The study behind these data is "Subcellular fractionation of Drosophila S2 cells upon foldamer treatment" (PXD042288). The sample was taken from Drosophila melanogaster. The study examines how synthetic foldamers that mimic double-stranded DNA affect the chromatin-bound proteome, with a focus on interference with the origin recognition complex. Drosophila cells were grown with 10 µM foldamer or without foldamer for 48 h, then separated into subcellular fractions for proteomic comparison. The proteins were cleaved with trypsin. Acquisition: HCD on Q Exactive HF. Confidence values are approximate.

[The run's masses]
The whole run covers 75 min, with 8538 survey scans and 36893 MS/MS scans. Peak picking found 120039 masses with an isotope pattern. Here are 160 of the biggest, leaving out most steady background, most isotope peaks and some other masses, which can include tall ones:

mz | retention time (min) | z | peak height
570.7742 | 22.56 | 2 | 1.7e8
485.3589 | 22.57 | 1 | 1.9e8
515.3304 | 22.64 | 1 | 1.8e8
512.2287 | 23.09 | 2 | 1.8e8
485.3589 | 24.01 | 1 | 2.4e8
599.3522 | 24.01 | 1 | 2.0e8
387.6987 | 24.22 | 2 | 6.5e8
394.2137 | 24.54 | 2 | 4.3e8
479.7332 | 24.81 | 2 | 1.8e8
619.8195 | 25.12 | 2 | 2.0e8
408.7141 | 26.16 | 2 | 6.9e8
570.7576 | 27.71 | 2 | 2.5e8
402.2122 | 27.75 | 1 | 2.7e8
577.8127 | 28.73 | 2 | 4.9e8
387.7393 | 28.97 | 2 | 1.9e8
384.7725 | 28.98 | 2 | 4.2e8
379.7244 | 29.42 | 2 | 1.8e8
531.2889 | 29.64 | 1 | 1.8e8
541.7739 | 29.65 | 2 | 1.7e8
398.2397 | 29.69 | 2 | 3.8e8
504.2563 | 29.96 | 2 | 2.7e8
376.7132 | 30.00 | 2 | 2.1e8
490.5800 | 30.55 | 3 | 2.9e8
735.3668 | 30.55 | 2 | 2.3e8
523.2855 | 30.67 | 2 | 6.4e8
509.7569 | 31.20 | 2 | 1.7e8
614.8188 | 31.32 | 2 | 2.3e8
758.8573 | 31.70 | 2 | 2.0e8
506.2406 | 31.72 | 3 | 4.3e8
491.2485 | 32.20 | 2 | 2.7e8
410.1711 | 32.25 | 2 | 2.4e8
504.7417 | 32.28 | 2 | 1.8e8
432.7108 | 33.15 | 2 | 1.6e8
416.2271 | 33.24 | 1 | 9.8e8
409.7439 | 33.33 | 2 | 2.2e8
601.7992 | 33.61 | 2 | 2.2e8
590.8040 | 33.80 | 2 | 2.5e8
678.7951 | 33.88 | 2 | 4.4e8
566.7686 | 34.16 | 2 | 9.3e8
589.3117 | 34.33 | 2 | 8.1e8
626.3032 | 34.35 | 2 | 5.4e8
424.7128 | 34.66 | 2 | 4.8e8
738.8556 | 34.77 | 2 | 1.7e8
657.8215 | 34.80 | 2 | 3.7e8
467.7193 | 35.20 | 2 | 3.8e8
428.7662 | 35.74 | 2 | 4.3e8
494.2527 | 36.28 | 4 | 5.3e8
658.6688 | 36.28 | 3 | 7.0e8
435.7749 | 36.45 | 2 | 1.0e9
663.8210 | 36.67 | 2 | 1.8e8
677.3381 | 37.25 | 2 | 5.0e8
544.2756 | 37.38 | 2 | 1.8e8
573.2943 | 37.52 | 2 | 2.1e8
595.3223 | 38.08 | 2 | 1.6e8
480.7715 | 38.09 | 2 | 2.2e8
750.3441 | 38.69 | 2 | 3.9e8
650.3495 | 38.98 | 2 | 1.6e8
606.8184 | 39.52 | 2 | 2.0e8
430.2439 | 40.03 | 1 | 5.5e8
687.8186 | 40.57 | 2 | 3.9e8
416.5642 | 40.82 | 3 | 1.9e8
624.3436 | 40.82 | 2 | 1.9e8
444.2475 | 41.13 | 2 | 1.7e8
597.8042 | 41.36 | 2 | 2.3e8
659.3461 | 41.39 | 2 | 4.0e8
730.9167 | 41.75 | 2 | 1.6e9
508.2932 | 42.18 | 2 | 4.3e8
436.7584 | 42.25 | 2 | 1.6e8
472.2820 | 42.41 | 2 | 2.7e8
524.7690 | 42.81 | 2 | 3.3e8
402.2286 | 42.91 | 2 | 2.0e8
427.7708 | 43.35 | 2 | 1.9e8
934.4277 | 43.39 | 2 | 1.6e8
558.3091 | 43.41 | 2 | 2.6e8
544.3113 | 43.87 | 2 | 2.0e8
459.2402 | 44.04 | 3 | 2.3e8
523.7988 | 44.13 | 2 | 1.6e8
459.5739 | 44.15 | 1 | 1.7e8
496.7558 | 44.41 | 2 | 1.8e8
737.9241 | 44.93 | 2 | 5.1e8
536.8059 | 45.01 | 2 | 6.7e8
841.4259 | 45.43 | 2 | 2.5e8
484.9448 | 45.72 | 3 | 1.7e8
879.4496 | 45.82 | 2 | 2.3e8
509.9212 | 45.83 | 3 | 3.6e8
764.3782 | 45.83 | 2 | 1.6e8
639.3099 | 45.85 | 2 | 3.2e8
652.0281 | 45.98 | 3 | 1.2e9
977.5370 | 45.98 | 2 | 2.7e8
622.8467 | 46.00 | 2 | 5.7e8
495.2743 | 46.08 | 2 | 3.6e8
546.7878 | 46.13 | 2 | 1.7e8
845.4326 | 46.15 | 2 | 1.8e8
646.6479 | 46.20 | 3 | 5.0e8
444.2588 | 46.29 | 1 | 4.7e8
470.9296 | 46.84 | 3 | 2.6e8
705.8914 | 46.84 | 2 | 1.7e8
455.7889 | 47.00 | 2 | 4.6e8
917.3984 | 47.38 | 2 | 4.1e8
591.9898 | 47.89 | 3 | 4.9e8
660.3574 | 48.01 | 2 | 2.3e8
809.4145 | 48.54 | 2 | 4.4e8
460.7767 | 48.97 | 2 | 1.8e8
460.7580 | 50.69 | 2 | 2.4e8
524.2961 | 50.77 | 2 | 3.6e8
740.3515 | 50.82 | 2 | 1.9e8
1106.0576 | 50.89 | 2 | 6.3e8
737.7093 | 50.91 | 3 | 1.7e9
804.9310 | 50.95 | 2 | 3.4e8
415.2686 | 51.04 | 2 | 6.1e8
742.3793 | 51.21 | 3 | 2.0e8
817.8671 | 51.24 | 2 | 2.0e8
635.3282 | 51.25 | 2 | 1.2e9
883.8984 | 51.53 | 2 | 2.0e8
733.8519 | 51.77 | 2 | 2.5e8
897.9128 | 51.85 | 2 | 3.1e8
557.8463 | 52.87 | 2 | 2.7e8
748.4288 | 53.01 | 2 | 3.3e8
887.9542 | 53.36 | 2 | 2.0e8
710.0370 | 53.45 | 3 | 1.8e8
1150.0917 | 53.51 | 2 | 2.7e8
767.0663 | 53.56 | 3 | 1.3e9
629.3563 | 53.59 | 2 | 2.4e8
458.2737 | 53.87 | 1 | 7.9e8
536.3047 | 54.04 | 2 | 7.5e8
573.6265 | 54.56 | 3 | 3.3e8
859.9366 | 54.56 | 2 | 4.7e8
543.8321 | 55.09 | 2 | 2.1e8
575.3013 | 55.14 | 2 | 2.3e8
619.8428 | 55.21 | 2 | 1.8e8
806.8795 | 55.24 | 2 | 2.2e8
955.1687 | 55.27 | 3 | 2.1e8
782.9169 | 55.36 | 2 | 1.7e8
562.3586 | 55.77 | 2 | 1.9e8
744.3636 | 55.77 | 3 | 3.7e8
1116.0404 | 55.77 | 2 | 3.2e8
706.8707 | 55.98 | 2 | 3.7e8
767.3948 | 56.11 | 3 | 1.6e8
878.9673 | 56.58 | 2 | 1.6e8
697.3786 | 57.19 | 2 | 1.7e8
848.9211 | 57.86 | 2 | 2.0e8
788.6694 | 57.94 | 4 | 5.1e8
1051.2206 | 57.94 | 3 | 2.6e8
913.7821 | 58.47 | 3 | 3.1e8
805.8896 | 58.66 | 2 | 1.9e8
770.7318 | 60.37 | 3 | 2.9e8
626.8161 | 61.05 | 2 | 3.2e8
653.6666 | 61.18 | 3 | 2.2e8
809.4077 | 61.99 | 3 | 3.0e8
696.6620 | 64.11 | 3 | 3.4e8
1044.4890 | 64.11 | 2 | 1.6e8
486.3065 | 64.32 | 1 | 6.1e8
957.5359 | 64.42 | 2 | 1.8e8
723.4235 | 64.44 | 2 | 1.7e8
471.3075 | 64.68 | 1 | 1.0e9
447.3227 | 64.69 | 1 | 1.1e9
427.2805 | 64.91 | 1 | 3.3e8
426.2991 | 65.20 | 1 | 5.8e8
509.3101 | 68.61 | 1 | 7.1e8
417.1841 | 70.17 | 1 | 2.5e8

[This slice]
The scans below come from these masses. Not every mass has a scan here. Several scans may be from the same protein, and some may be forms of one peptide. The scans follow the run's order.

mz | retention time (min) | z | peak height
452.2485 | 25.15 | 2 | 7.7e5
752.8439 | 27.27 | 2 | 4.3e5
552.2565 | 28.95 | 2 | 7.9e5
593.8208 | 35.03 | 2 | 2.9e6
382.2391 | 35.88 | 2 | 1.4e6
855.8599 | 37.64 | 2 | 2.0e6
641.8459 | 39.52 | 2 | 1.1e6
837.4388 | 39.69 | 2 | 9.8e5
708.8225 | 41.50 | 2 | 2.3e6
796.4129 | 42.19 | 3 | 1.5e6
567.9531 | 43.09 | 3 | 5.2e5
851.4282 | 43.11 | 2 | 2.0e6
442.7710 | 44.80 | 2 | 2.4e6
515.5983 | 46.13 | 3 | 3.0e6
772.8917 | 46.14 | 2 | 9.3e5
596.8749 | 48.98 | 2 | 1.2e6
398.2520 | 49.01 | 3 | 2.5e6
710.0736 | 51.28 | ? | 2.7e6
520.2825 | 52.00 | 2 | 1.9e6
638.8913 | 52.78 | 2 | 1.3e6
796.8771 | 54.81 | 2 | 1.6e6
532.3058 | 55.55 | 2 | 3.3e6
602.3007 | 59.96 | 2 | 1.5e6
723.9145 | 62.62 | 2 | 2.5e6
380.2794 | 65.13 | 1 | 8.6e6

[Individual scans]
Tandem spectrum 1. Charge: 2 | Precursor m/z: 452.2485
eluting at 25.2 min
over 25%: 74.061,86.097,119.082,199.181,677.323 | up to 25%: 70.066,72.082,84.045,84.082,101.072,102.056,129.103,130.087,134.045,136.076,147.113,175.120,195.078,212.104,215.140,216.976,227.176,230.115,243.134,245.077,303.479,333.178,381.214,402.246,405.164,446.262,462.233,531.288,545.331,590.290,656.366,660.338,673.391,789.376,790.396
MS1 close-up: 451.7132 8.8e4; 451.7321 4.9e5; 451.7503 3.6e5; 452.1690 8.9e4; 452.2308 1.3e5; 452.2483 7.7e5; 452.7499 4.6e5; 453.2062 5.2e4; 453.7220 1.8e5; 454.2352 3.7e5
Likeliest peptide: LLSQGTER
ID confidence: 95%
Assigned peaks:
ion	m/z
imm. T	74.061
imm. E-H2O	84.045
imm. L/I	86.097
imm. Q	101.072
imm. E	102.056
y1	175.120
a2	199.181
b2	227.176
y4	462.233
y5	590.290
y6	677.323
Probable co-eluting peptide: TQQVLGEK/2 at m/z 451.75, with y1 147.113, b2 230.115, y3 333.178, y4 446.262, y5 545.331, y6 673.391

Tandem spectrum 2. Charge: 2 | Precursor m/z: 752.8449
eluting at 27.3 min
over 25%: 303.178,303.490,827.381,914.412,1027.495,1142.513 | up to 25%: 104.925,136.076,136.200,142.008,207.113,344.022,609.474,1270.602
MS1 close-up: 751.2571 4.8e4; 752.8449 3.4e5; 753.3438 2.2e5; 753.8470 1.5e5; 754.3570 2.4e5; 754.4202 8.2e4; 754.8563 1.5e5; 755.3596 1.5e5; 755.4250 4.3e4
Likeliest peptide: AYGADLSGTNHDQR
ID confidence: 90%
Assigned peaks:
ion	m/z
imm. Y	136.076
a2	207.113
y2	303.178
y7	827.381
y8	914.412
y9	1027.495
y10	1142.513
y12	1270.602

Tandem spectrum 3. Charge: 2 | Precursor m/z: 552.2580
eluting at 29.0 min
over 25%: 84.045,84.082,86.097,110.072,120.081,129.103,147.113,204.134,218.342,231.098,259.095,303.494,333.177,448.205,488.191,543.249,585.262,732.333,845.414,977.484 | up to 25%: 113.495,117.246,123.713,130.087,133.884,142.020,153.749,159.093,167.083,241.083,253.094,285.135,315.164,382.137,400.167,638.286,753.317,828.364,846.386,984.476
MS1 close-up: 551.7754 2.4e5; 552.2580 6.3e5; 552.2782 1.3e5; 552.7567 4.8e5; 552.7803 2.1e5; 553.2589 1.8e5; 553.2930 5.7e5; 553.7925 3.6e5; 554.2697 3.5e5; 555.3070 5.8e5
Likeliest peptide: EELFHDEGK
ID confidence: 90%
Assigned peaks:
ion	m/z
imm. E-H2O	84.045
imm. K-NH3	84.082
imm. L/I	86.097
imm. H	110.072
imm. F	120.081
y1-H2O	129.103
y1-NH3	130.087
y1	147.113
y2	204.134
a2	231.098
b2-H2O	241.083
internal HD	253.094
b2	259.095
internal FH	285.135
y3-H2O	315.164
y3	333.177
internal HDE	382.137
y4	448.205
precursor-H2O^2+	543.249
y5	585.262
y6	732.333
b6-H2O	753.317
y7	845.414

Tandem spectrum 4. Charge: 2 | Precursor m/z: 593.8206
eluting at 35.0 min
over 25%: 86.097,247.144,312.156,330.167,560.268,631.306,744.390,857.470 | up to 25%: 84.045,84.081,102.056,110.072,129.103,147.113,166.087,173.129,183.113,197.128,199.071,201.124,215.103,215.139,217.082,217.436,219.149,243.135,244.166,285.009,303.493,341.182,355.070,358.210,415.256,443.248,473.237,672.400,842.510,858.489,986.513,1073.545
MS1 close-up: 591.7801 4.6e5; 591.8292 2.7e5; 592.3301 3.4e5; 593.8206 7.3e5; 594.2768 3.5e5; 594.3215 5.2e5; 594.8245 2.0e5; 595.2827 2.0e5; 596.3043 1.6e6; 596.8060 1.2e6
Likeliest peptide: LSEIIASDNPK
ID confidence: 99%
Assigned peaks:
ion	m/z
imm. E-H2O	84.045
imm. K-NH3	84.081
imm. L/I	86.097
imm. E	102.056
y1-H2O	129.103
y1	147.113
a2	173.129
b2-H2O	183.113
internal SE-H2O	199.071
b2	201.124
internal EI-CO	215.139
internal SE	217.082
internal EI	243.135
y2	244.166
b3-H2O	312.156
b3	330.167
y3-NH3	341.182
y3	358.210
a4	415.256
b4	443.248
y4	473.237
y5	560.268
y6	631.306
y7	744.390
y8	857.470
y9	986.513
y10	1073.545

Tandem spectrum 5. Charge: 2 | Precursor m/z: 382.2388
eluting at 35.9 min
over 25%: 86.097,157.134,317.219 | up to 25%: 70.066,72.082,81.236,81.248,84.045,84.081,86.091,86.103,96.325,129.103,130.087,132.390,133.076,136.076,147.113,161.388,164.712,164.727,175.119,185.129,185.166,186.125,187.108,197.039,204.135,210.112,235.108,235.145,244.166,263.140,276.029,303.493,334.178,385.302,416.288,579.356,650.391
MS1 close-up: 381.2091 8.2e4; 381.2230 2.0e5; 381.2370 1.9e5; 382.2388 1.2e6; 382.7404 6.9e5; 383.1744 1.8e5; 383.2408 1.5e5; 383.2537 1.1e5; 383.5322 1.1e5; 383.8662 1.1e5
Likeliest peptide: LAYVIGK
ID confidence: 99%
Assigned peaks:
ion	m/z
imm. V	72.082
imm. K-NH3	84.081
imm. L/I	86.097
y1-H2O	129.103
y1-NH3	130.087
imm. Y	136.076
y1	147.113
a2	157.134
b2	185.129
y2-H2O	186.125
y2-NH3	187.108
y2	204.135
internal AY	235.108
internal YV-CO	235.145
internal YV	263.140
y3	317.219
internal AYV	334.178
y4	416.288
y5	579.356
y6	650.391

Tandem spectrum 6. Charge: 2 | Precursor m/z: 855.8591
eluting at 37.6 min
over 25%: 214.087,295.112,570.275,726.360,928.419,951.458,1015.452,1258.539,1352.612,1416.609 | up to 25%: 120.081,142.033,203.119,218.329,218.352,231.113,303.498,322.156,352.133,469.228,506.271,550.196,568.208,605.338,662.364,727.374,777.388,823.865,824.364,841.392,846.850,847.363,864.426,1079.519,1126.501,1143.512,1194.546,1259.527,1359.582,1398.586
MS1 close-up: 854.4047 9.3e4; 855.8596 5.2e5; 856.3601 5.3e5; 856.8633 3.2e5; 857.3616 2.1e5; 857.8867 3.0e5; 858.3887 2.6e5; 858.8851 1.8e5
Likeliest peptide: FM(ox)GTDQSSDGVTFM(ox)R
ID confidence: 99%
Assigned peaks:
ion	m/z
imm. F	120.081
b2-CH4SO	231.113
b2	295.112
y2	322.156
b3	352.133
y3	469.228
y4-CH4SO	506.271
b5-H2O	550.196
b5	568.208
y4	570.275
y5-CH4SO	605.338
y6-CH4SO	662.364
y6	726.360
y7-CH4SO	777.388
precursor-CH4SO^2+	823.865
y7-NH3	824.364
y7	841.392
precursor-H2O^2+	846.850
y8-CH4SO	864.426
y8	928.419
y9-CH4SO	951.458
y9	1015.452
y10-CH4SO	1079.519
y10-NH3	1126.501
y10	1143.512
y11-CH4SO	1194.546
y11	1258.539
y13-CH4SO	1352.612
y12	1359.582
y13-H2O	1398.586
y13	1416.609

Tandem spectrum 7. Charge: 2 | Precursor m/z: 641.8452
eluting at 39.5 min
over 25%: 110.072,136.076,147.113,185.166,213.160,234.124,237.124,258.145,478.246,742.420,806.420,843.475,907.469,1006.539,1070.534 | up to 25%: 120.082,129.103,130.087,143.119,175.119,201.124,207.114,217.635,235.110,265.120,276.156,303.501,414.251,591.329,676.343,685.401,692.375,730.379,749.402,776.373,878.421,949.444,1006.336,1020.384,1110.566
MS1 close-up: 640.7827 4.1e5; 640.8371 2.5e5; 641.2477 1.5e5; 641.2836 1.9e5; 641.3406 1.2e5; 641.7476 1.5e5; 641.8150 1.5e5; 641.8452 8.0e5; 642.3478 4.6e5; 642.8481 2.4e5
Likeliest peptide: VIYTGGTIGM(ox)VR
ID confidence: 99%
Assigned peaks:
ion	m/z
imm. Y	136.076
y1	175.119
a2	185.166
b2	213.160
internal YT-CO	237.124
internal YT	265.120
y4	478.246
y5	591.329
y7-CH4SO	685.401
y8-CH4SO	742.420
y7	749.402
y8	806.420
y9-CH4SO	843.475
y9	907.469
y10-CH4SO	1006.539
y10	1070.534

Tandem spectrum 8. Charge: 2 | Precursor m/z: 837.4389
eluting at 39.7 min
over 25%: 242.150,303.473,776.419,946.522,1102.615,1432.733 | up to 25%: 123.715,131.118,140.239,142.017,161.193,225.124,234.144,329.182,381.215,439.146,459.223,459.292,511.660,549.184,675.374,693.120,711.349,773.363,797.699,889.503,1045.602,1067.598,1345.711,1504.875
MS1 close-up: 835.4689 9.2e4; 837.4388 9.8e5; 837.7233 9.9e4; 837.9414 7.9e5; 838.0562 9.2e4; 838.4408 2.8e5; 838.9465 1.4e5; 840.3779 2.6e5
Likeliest peptide: LQSGGEGVGITSEQLAK
ID confidence: 99%
Assigned peaks:
ion	m/z
b2-NH3	225.124
b2	242.150
b3	329.182
y4	459.292
y6	675.374
y7	776.419
y8	889.503
y9	946.522
y10	1045.602
y11	1102.615
y14	1345.711
y15	1432.733

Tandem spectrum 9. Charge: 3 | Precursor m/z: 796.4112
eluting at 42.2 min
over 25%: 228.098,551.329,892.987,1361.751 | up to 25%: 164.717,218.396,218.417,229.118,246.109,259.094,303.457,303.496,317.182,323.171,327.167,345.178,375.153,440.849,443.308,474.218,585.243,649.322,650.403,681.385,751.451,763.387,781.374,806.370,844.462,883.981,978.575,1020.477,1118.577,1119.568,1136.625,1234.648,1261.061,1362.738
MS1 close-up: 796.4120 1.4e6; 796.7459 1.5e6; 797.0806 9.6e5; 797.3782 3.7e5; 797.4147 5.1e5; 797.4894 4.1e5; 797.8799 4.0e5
Likeliest peptide: SSAVEEPPQTPQSANLTVPGHLK
ID confidence: 99%
Assigned peaks:
ion	m/z
b3-H2O	228.098
internal VE	229.118
b3	246.109
internal EE	259.094
a4	317.182
internal PPQ	323.171
b4-H2O	327.167
b4	345.178
b5	474.218
y5	551.329
b6-H2O	585.243
y6	650.403
y13^2+	681.385
y7	751.451
y16^2+	844.462
y17-H2O^2+	883.981
y17^2+	892.987
y9	978.575
y11	1136.625
y13	1361.751

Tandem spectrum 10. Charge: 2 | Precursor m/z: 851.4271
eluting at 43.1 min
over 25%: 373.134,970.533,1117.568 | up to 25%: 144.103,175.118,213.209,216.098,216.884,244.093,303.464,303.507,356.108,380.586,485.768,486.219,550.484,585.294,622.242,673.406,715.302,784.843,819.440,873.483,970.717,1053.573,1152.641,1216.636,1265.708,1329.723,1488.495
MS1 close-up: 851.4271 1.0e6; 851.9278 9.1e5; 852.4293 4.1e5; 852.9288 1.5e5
Likeliest peptide: NEEIVM(ox)PAEQTGLVR
ID confidence: 99%
Assigned peaks:
ion	m/z
y1	175.118
a2	216.098
b2	244.093
b3-NH3	356.108
b3	373.134
y9^2+	485.768
b4	486.219
b5	585.294
y6	673.406
b6-NH3	715.302
y8	873.483
y9	970.533
y10-CH4SO	1053.573
y10	1117.568
y11-CH4SO	1152.641
y11	1216.636
y12	1329.723

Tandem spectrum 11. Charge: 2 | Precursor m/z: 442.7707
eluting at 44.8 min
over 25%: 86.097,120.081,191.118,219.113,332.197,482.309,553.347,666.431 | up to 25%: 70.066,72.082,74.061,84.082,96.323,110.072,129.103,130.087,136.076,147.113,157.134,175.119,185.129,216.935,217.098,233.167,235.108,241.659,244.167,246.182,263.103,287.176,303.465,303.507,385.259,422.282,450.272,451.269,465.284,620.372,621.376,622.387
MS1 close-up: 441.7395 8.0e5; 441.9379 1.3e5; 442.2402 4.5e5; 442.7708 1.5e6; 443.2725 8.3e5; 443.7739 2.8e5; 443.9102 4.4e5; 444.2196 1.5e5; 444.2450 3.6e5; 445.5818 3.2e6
Likeliest peptide: AFLAPPIR
ID confidence: 99%
Assigned peaks:
ion	m/z
imm. P	70.066
imm. L/I	86.097
imm. F	120.081
internal LA-CO	157.134
y1	175.119
internal LA	185.129
a2	191.118
b2	219.113
y4^2+	241.659
b3	332.197
y3	385.259
y4-NH3	465.284
y4	482.309
y5	553.347
y6	666.431

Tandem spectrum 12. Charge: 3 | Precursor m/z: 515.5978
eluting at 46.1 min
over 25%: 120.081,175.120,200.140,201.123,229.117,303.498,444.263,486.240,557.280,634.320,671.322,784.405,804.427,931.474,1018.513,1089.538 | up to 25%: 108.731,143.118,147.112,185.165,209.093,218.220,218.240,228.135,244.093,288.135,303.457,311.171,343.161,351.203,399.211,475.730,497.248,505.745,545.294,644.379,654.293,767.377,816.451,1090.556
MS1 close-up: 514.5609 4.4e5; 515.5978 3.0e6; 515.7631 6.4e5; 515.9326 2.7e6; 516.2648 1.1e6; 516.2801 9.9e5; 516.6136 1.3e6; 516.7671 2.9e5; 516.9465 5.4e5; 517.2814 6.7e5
Likeliest peptide: VENIASFINASSHR
ID confidence: 99%
Assigned peaks:
ion	m/z
imm. F	120.081
y1	175.120
internal NI-CO	200.140
a2	201.123
internal NI	228.135
b2	229.117
internal EN	244.093
b3	343.161
y3	399.211
y4	486.240
y5	557.280
y6-NH3	654.293
y6	671.322
y7-NH3	767.377
y7	784.405
y8	931.474
y9	1018.513
y10	1089.538

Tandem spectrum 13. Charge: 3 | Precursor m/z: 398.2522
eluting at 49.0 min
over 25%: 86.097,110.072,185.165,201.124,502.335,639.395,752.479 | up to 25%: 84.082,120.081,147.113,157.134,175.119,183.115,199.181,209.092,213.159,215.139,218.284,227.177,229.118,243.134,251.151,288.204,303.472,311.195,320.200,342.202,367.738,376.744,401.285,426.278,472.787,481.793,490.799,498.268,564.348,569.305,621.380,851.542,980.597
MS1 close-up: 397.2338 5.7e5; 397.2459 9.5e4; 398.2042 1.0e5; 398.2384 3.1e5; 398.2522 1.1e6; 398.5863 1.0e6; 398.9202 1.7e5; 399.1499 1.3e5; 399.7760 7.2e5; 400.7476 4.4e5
Likeliest peptide: VIEVLHTLIR
ID confidence: 99%
Assigned peaks:
ion	m/z
imm. L/I	86.097
imm. H	110.072
y1	175.119
a2	185.165
internal LI-CO	199.181
internal EV-CO	201.124
b2	213.159
internal TL	215.139
internal LI	227.177
internal EV	229.118
internal IE	243.134
internal LH	251.151
y2	288.204
y5-H2O^2+	311.195
y5^2+	320.200
b3	342.202
y6-H2O^2+	367.738
y6^2+	376.744
y3	401.285
y7^2+	426.278
y8-H2O^2+	481.793
y8^2+	490.799
y4	502.335
y5-H2O	621.380
y5	639.395
y6	752.479
y7	851.542
y8	980.597

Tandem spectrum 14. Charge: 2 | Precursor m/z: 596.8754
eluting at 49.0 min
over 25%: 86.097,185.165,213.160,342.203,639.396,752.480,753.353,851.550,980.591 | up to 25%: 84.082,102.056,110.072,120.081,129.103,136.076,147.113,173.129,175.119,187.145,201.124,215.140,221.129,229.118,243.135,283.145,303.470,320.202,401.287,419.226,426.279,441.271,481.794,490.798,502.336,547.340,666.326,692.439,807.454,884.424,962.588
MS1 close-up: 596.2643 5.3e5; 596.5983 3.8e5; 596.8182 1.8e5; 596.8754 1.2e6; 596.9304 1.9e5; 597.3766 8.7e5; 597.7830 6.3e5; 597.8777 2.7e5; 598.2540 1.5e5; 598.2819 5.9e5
The same neutral mass as scan 13, in a different charge state and at about the same time. Recurring here: that scan's y4, y5, y5^2+, y6, y7, y7^2+, y8 and y8^2+.
Likeliest peptide: VIEVLHTLIR
ID confidence: 99%
Assigned peaks:
ion	m/z
imm. L/I	86.097
imm. E	102.056
imm. H	110.072
y1	175.119
a2	185.165
internal TL-CO	187.145
internal EV-CO	201.124
b2	213.160
internal TL	215.140
internal EV	229.118
internal IE	243.135
y5^2+	320.202
b3	342.203
y3	401.287
y7^2+	426.279
b4	441.271
y8-H2O^2+	481.794
y8^2+	490.798
y4	502.336
y9^2+	547.340
y5	639.396
y6	752.480
y7	851.550
y8-H2O	962.588
y8	980.591

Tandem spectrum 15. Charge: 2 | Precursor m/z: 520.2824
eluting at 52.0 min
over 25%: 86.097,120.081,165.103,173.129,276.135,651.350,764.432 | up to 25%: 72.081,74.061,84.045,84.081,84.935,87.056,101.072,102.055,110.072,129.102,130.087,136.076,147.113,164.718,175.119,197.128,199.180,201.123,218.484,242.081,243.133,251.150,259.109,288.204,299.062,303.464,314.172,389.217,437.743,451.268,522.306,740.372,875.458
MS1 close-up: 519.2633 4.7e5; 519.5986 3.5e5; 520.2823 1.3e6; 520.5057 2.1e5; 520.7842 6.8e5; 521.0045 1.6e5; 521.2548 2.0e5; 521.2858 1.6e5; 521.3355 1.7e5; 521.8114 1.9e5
Likeliest peptide: FQLEAYLR
ID confidence: 99%
Assigned peaks:
ion	m/z
imm. E-H2O	84.045
imm. L/I	86.097
imm. Q	101.072
imm. E	102.055
imm. F	120.081
imm. Y	136.076
y1	175.119
internal LE	243.133
b2-NH3	259.109
b2	276.135
y2	288.204
internal LEA	314.172
b3	389.217
y7-H2O^2+	437.743
y3	451.268
y4	522.306
y5	651.350
y6	764.432
y7-NH3	875.458

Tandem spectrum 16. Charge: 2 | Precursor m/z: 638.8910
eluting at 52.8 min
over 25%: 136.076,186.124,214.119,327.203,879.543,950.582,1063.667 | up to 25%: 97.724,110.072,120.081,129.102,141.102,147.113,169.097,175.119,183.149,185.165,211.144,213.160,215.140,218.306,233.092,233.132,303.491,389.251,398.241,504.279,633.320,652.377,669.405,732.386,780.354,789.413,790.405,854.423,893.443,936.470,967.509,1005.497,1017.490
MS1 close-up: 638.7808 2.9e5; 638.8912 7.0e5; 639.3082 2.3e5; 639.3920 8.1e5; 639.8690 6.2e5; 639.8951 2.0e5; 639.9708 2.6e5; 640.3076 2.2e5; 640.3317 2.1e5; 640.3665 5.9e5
Likeliest peptide: NVLAPIPNALVR
ID confidence: 90%
Assigned peaks:
ion	m/z
internal AP-CO	141.102
internal AP	169.097
y1	175.119
internal PI-CO	183.149
internal VL-CO	185.165
a2	186.124
internal PI	211.144
internal VL	213.160
b2	214.119
b3	327.203
b4	398.241
y6-NH3	652.377
y6	669.405
y8	879.543
y9	950.582
y10	1063.667

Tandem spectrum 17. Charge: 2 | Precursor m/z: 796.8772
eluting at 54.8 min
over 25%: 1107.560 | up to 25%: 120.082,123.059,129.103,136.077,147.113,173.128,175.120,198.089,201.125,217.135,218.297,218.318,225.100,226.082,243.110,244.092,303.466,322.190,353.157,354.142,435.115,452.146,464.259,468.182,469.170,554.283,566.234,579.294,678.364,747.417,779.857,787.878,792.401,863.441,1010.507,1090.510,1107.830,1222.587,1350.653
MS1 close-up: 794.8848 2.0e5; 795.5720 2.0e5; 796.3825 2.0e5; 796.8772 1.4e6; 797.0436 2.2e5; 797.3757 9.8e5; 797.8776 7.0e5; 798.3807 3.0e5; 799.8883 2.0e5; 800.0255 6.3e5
Likeliest peptide: QNQDPFANVDAAFR
ID confidence: 99%
Assigned peaks:
ion	m/z
imm. F	120.082
y1	175.120
b2-H2O	225.100
b2-NH3	226.082
b2	243.110
internal QD	244.092
y2	322.190
b3-H2O	353.157
b3-NH3	354.142
y4	464.259
b4-H2O	468.182
b4-NH3	469.170
y10^2+	554.283
y5	579.294
y6	678.364
precursor-H2O^2+	787.878
y7	792.401
y8	863.441
y9	1010.507
y10	1107.560
y11	1222.587
y12	1350.653

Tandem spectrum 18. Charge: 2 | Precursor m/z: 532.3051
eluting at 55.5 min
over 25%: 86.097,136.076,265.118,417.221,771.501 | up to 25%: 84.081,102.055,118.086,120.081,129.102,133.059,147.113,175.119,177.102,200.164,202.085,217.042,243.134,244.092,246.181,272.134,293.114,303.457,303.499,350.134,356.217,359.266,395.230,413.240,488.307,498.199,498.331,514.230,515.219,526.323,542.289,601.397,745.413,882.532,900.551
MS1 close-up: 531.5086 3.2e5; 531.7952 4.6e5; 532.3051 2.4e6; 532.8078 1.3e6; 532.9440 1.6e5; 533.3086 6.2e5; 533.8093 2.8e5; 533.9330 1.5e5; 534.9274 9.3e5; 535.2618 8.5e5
Likeliest peptide: YEGLLELVK
ID confidence: 99%
Assigned peaks:
ion	m/z
imm. K-NH3	84.081
imm. L/I	86.097
imm. E	102.055
y1-H2O	129.102
imm. Y	136.076
y1	147.113
internal LE	243.134
y2	246.181
a2	265.118
b2	293.114
b3	350.134
internal LLE	356.217
y3	359.266
internal EGLL	413.240
y4	488.307
y5	601.397
y7	771.501
y8-H2O	882.532
y8	900.551

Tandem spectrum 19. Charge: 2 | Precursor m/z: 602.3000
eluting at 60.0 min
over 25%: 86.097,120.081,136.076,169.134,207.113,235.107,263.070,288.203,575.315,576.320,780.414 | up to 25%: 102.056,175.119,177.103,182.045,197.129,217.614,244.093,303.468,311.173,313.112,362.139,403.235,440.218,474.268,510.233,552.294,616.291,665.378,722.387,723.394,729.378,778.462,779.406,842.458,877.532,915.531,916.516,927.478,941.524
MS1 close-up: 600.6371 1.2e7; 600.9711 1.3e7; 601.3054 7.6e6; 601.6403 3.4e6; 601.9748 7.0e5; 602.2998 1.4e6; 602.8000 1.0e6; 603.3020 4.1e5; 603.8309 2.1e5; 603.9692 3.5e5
Likeliest peptide: DM(ox)VLLFFM(ox)R
ID confidence: 99%
Assigned peaks:
ion	m/z
imm. L/I	86.097
imm. F	120.081
y1	175.119
b2	263.070
b3	362.139
y4-CH4SO	552.294
y4	616.291
y5-CH4SO	665.378
y5	729.378
y6-CH4SO	778.462
y6	842.458
y7-CH4SO	877.532
y7	941.524

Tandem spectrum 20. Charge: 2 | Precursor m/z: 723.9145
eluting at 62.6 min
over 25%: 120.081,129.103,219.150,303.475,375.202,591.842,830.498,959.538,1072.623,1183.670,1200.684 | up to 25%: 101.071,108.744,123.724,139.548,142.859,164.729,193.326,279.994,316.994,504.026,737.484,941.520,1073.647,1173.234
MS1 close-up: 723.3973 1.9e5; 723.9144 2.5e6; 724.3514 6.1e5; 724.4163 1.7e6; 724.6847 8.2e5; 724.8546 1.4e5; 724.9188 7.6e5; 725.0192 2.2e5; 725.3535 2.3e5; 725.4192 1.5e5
Likeliest peptide: FVQLESLQELLK
ID confidence: 90%
Assigned peaks:
ion	m/z
imm. Q	101.071
imm. F	120.081
y1-H2O	129.103
a2	219.150
b3	375.202
y10-H2O^2+	591.842
y7	830.498
y8-H2O	941.520
y8	959.538
y9	1072.623
y10	1200.684

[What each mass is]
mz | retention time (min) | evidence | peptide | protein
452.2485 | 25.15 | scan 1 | LLSQGTER | garz
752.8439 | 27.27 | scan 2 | AYGADLSGTNHDQR | asparaginase (Q9W4N6)
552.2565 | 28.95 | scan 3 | EELFHDEGK | garz
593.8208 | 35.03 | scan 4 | LSEIIASDNPK | garz
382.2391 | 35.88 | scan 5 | LAYVIGK | asparaginase (Q9W4N6)
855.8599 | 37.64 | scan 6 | FM(ox)GTDQSSDGVTFM(ox)R | garz
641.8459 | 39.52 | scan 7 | VIYTGGTIGM(ox)VR | asparaginase (Q9W4N6)
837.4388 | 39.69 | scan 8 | LQSGGEGVGITSEQLAK | garz
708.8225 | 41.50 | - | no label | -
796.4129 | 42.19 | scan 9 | SSAVEEPPQTPQSANLTVPGHLK | garz
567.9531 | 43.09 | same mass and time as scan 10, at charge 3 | NEEIVM(ox)PAEQTGLVR | garz
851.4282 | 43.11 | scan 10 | NEEIVM(ox)PAEQTGLVR | garz
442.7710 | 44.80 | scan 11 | AFLAPPIR | asparaginase (Q9W4N6)
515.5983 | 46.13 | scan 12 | VENIASFINASSHR | garz
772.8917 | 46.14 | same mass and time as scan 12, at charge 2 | VENIASFINASSHR | garz
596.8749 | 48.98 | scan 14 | VIEVLHTLIR | garz
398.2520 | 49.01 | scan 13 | VIEVLHTLIR | garz
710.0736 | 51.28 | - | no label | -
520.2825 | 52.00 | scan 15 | FQLEAYLR | garz
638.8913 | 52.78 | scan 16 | NVLAPIPNALVR | asparaginase (Q9W4N6)
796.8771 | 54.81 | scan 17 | QNQDPFANVDAAFR | garz
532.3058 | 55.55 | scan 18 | YEGLLELVK | garz
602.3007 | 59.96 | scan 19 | DM(ox)VLLFFM(ox)R | garz
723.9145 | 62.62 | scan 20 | FVQLESLQELLK | garz
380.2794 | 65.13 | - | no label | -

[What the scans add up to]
- Scans 1, 3, 4, 6, 8, 9, 10, 12, 13, 14, 15, 17, 18, 19 and 20: 14 peptides of Golgi-specific brefeldin A-resistance guanine nucleotide exchange factor 1 (garz, A1Z8W8). These scans cover residues 123-147, 189-197, 243-265, 412-420, 459-466, 468-478, 607-620, 623-639, 646-653, 758-771, 827-841, 1075-1086 and 1659-1667 of its 1983 residues.
- Scans 2, 5, 7, 11 and 16: 5 peptides of asparaginase (CG-6428, Q9W4N6). These scans cover residues 54-65, 69-80, 301-308, 382-388 and 466-479 of its 631 residues.